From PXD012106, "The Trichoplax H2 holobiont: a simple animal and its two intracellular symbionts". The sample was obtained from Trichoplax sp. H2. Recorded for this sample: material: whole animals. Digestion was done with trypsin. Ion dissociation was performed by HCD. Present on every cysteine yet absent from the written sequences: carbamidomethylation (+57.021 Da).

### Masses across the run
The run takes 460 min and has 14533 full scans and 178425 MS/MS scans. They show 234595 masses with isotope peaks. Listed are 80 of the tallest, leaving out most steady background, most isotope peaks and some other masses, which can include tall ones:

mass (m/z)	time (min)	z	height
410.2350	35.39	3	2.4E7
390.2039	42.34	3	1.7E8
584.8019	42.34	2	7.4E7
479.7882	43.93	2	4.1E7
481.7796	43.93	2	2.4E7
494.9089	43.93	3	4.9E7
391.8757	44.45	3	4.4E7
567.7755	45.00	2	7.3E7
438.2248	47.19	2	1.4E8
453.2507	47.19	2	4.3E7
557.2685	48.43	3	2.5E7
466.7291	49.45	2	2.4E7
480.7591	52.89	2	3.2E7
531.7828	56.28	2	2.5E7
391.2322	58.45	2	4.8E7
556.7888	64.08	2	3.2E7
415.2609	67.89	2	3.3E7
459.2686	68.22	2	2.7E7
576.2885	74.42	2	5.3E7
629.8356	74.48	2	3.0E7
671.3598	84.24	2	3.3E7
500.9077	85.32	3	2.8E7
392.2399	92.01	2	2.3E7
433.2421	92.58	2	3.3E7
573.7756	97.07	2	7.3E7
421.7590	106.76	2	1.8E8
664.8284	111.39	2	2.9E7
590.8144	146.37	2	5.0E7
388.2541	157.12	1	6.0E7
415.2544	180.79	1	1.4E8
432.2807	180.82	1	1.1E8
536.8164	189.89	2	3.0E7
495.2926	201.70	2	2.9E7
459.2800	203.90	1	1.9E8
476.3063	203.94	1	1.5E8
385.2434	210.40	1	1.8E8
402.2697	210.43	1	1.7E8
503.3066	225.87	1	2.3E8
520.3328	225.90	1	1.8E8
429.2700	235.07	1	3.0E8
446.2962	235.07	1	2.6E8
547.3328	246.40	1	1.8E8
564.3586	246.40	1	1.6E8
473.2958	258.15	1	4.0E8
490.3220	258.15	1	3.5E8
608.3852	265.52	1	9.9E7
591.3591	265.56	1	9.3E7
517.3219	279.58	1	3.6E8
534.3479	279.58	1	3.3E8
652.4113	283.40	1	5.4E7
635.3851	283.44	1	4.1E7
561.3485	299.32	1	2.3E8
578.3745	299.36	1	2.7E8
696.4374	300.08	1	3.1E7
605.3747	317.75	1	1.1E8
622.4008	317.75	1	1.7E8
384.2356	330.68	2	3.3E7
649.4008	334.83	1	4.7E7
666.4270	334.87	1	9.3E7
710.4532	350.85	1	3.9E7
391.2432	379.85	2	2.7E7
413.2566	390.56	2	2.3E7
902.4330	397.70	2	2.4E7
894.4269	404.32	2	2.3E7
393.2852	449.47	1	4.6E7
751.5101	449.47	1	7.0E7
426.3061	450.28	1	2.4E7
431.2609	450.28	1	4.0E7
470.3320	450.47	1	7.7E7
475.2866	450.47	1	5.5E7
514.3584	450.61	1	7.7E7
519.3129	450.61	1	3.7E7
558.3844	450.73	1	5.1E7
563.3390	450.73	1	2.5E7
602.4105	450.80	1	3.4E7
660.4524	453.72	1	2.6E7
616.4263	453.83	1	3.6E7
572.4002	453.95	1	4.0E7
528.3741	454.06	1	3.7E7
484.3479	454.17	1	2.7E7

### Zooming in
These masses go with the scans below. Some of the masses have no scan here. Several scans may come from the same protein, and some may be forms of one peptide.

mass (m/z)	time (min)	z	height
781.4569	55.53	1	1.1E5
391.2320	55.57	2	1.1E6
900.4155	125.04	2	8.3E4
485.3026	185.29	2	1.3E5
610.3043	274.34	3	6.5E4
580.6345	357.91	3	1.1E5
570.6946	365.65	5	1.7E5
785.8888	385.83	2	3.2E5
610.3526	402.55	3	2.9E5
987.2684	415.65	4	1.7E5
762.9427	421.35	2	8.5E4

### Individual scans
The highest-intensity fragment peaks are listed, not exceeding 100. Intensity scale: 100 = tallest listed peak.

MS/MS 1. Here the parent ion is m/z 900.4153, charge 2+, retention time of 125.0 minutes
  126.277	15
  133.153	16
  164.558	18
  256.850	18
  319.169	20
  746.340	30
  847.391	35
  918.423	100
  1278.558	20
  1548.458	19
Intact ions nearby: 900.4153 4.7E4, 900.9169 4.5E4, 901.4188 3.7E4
Proposed sequence: ATFTTCTVATPTNDGSR 90%
Peak assignments: 319.169 y3, 746.340 y7, 847.391 y8, 918.423 y9, 1278.558 y12

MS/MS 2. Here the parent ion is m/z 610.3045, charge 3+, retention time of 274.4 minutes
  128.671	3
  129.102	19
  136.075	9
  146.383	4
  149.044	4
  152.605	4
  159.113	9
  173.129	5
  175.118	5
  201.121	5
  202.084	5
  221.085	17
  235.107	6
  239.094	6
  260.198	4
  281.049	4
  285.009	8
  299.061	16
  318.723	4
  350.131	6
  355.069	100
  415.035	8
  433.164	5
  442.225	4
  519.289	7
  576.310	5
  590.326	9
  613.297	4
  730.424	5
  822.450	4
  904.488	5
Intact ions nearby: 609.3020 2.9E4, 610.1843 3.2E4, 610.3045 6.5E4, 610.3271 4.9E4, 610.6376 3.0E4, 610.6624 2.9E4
Proposed sequence: unidentified

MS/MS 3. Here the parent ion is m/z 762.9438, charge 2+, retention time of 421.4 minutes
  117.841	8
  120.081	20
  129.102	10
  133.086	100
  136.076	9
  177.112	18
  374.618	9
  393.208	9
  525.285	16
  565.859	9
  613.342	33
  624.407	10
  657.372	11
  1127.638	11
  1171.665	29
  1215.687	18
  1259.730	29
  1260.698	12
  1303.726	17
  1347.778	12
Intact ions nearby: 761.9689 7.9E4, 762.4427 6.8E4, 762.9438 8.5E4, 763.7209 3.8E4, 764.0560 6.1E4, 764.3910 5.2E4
Proposed sequence: unknown

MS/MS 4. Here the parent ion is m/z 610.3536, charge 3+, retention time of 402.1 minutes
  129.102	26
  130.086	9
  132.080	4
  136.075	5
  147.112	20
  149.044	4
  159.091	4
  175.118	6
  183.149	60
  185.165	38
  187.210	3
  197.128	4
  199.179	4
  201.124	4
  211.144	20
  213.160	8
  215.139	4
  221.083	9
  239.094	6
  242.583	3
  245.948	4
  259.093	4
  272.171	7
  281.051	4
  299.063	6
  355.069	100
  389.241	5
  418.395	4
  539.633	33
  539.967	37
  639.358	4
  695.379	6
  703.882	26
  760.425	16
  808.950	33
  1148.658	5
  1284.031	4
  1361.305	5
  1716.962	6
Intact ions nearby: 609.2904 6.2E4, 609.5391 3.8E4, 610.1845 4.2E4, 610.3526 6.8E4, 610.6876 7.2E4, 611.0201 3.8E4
Proposed sequence: IVPIEELFTRLELEK 99%
Peak assignments: 147.112 y1, 389.241 y3, 639.358 y10^2+, 703.882 y11^2+, 760.425 y12^2+, 808.950 y13^2+, 539.633 y13^3+, 213.160 b2, 129.102 y1-H2O, 130.086 y1-NH3, 185.165 a2, 539.967 y13^3+ M+1

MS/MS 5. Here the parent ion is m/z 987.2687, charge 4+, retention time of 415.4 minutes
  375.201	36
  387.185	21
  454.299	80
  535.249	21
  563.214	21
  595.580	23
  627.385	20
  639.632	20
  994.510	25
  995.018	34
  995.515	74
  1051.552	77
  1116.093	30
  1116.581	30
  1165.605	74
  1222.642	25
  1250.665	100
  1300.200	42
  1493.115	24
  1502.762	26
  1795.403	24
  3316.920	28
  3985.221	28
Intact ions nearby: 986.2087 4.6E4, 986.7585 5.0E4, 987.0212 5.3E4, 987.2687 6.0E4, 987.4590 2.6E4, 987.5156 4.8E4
Proposed sequence: no reliable match

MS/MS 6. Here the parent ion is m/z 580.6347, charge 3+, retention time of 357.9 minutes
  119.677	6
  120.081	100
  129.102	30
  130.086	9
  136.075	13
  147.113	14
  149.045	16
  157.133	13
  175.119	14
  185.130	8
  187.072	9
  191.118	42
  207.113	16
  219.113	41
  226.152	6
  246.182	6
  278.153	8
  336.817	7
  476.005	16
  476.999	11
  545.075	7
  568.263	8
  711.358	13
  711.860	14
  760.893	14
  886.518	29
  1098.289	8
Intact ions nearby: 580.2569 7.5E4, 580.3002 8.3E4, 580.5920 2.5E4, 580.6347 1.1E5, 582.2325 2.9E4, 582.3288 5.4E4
Proposed sequence: no confident match

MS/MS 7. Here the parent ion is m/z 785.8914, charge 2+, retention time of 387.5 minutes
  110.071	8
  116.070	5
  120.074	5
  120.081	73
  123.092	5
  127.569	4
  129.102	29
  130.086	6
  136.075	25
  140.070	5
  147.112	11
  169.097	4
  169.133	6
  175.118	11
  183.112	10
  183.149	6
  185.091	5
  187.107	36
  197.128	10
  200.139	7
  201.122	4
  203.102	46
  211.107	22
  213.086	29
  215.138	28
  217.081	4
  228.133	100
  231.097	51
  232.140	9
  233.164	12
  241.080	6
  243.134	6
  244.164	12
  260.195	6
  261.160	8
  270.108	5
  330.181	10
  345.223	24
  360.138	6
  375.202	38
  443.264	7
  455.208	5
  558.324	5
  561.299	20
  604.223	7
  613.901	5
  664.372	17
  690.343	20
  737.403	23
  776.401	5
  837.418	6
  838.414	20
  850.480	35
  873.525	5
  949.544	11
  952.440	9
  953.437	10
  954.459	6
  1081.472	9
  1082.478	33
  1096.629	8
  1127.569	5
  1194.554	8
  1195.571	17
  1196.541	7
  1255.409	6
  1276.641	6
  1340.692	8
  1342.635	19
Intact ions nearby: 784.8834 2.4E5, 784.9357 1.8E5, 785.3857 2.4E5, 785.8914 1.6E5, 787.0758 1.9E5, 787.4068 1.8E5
Proposed sequence: TEEDFVLFCGLLK 99%
Peak assignments: 147.112 y1, 260.195 y2, 737.403 y6, 850.480 y7, 949.544 y8, 1096.629 y9, 1340.692 y11, 231.097 b2, 360.138 b3, 129.102 y1-H2O, 130.086 y1-NH3, 213.086 b2-H2O, 604.223 b5-H2O, 203.102 a2, 120.081 imm(F)
Probably mixed in: LNFLEDFETDIGR (2+, m/z 784.88): 175.118 y1, 228.133 b2, 232.140 y2, 345.223 y3, 375.202 b3, 561.299 y5, 690.343 y6, 952.440 y8, 1081.472 y9, 1194.554 y10

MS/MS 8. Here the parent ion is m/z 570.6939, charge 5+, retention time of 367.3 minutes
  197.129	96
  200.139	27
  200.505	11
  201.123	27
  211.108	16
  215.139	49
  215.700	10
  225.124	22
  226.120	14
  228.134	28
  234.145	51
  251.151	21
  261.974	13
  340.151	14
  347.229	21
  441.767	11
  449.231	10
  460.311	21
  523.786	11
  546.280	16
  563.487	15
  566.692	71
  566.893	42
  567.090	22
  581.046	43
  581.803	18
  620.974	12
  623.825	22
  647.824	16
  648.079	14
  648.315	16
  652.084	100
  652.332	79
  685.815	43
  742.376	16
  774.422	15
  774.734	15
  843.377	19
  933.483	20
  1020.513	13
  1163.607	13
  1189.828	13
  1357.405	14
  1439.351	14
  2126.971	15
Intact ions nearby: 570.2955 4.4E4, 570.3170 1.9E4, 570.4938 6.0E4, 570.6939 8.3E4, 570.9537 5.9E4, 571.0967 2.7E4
Proposed sequence: none found

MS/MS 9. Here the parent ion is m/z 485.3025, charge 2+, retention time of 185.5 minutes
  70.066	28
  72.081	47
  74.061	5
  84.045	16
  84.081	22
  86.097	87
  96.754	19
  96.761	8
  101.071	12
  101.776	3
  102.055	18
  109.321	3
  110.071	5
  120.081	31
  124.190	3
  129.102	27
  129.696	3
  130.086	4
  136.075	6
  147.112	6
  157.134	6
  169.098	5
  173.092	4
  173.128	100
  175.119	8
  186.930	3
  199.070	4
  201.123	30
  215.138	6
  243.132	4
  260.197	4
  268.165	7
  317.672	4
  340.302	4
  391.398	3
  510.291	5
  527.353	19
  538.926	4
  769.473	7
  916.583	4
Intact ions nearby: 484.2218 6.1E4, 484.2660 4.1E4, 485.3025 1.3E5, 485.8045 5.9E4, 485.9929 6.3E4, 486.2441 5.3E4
Proposed sequence: TVELPAVIK 95%
Peak assignments: 147.112 y1, 260.197 y2, 527.353 y5, 769.473 y7, 201.123 b2, 129.102 y1-H2O, 130.086 y1-NH3, 74.061 a1, 173.128 a2, 169.098 PA internal, 215.138 EL-CO internal, 243.132 EL internal, 268.165 PAV internal, 70.066 imm(P), 72.081 imm(V), 84.045 imm(E-H2O), 84.081 imm(K-NH3), 86.097 imm(L/I), 102.055 imm(E)

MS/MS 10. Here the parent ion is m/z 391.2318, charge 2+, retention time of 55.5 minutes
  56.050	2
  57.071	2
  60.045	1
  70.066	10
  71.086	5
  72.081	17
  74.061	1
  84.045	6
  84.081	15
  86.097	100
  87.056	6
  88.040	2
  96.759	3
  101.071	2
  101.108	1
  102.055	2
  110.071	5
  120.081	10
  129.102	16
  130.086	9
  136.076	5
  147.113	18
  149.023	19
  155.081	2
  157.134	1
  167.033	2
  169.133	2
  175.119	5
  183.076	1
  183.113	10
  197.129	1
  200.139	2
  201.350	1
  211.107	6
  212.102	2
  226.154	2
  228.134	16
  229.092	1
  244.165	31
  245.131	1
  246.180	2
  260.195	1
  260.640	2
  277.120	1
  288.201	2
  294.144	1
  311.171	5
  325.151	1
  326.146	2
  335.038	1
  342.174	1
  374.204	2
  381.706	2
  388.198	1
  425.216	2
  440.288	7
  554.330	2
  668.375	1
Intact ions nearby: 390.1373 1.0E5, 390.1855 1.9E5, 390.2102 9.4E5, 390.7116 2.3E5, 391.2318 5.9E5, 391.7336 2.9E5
Proposed sequence: LNNPVPK 98%
Peak assignments: 147.113 y1, 244.165 y2, 440.288 y4, 554.330 y5, 668.375 y6, 228.134 b2, 342.174 b3, 129.102 y1-H2O, 130.086 y1-NH3, 226.154 y2-H2O, 211.107 b2-NH3, 325.151 b3-NH3, 200.139 a2, 169.133 PV-CO internal, 197.129 PV internal, 212.102 NP internal, 229.092 NN internal, 311.171 NPV internal, 326.146 NNP internal, 425.216 NNPV internal, 70.066 imm(P), 72.081 imm(V), 84.081 imm(K-NH3), 86.097 imm(L/I), 87.056 imm(N), 101.108 imm(K)

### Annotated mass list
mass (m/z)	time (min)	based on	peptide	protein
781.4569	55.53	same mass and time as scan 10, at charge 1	LNNPVPK	Death domain-containing protein (B3S5E1)
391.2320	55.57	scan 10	LNNPVPK	Death domain-containing protein (B3S5E1)
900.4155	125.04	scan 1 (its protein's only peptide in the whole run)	ATFTTCTVATPTNDGSR	Tectonic domain-containing protein (B3RN83) (rests on one peptide)
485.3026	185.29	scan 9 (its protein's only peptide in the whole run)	TVELPAVIK	BRO1 domain-containing protein (B3RVC0) (rests on one peptide)
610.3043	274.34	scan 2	not assigned	-
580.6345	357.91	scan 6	not assigned	-
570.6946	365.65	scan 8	not assigned	-
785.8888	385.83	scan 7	TEEDFVLFCGLLK	Death domain-containing protein (B3S5E1)
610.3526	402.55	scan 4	IVPIEELFTRLELEK	Death domain-containing protein (B3S5E1)
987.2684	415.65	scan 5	not assigned	-
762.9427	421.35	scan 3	not assigned	-

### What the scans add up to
- Scans 4, 7 and 10: 3 peptides of Death domain-containing protein (TRIADDRAFT_59584, B3S5E1, Trichoplax adhaerens). These scans cover residues 20-34, 66-78 and 100-106 of its 220 residues.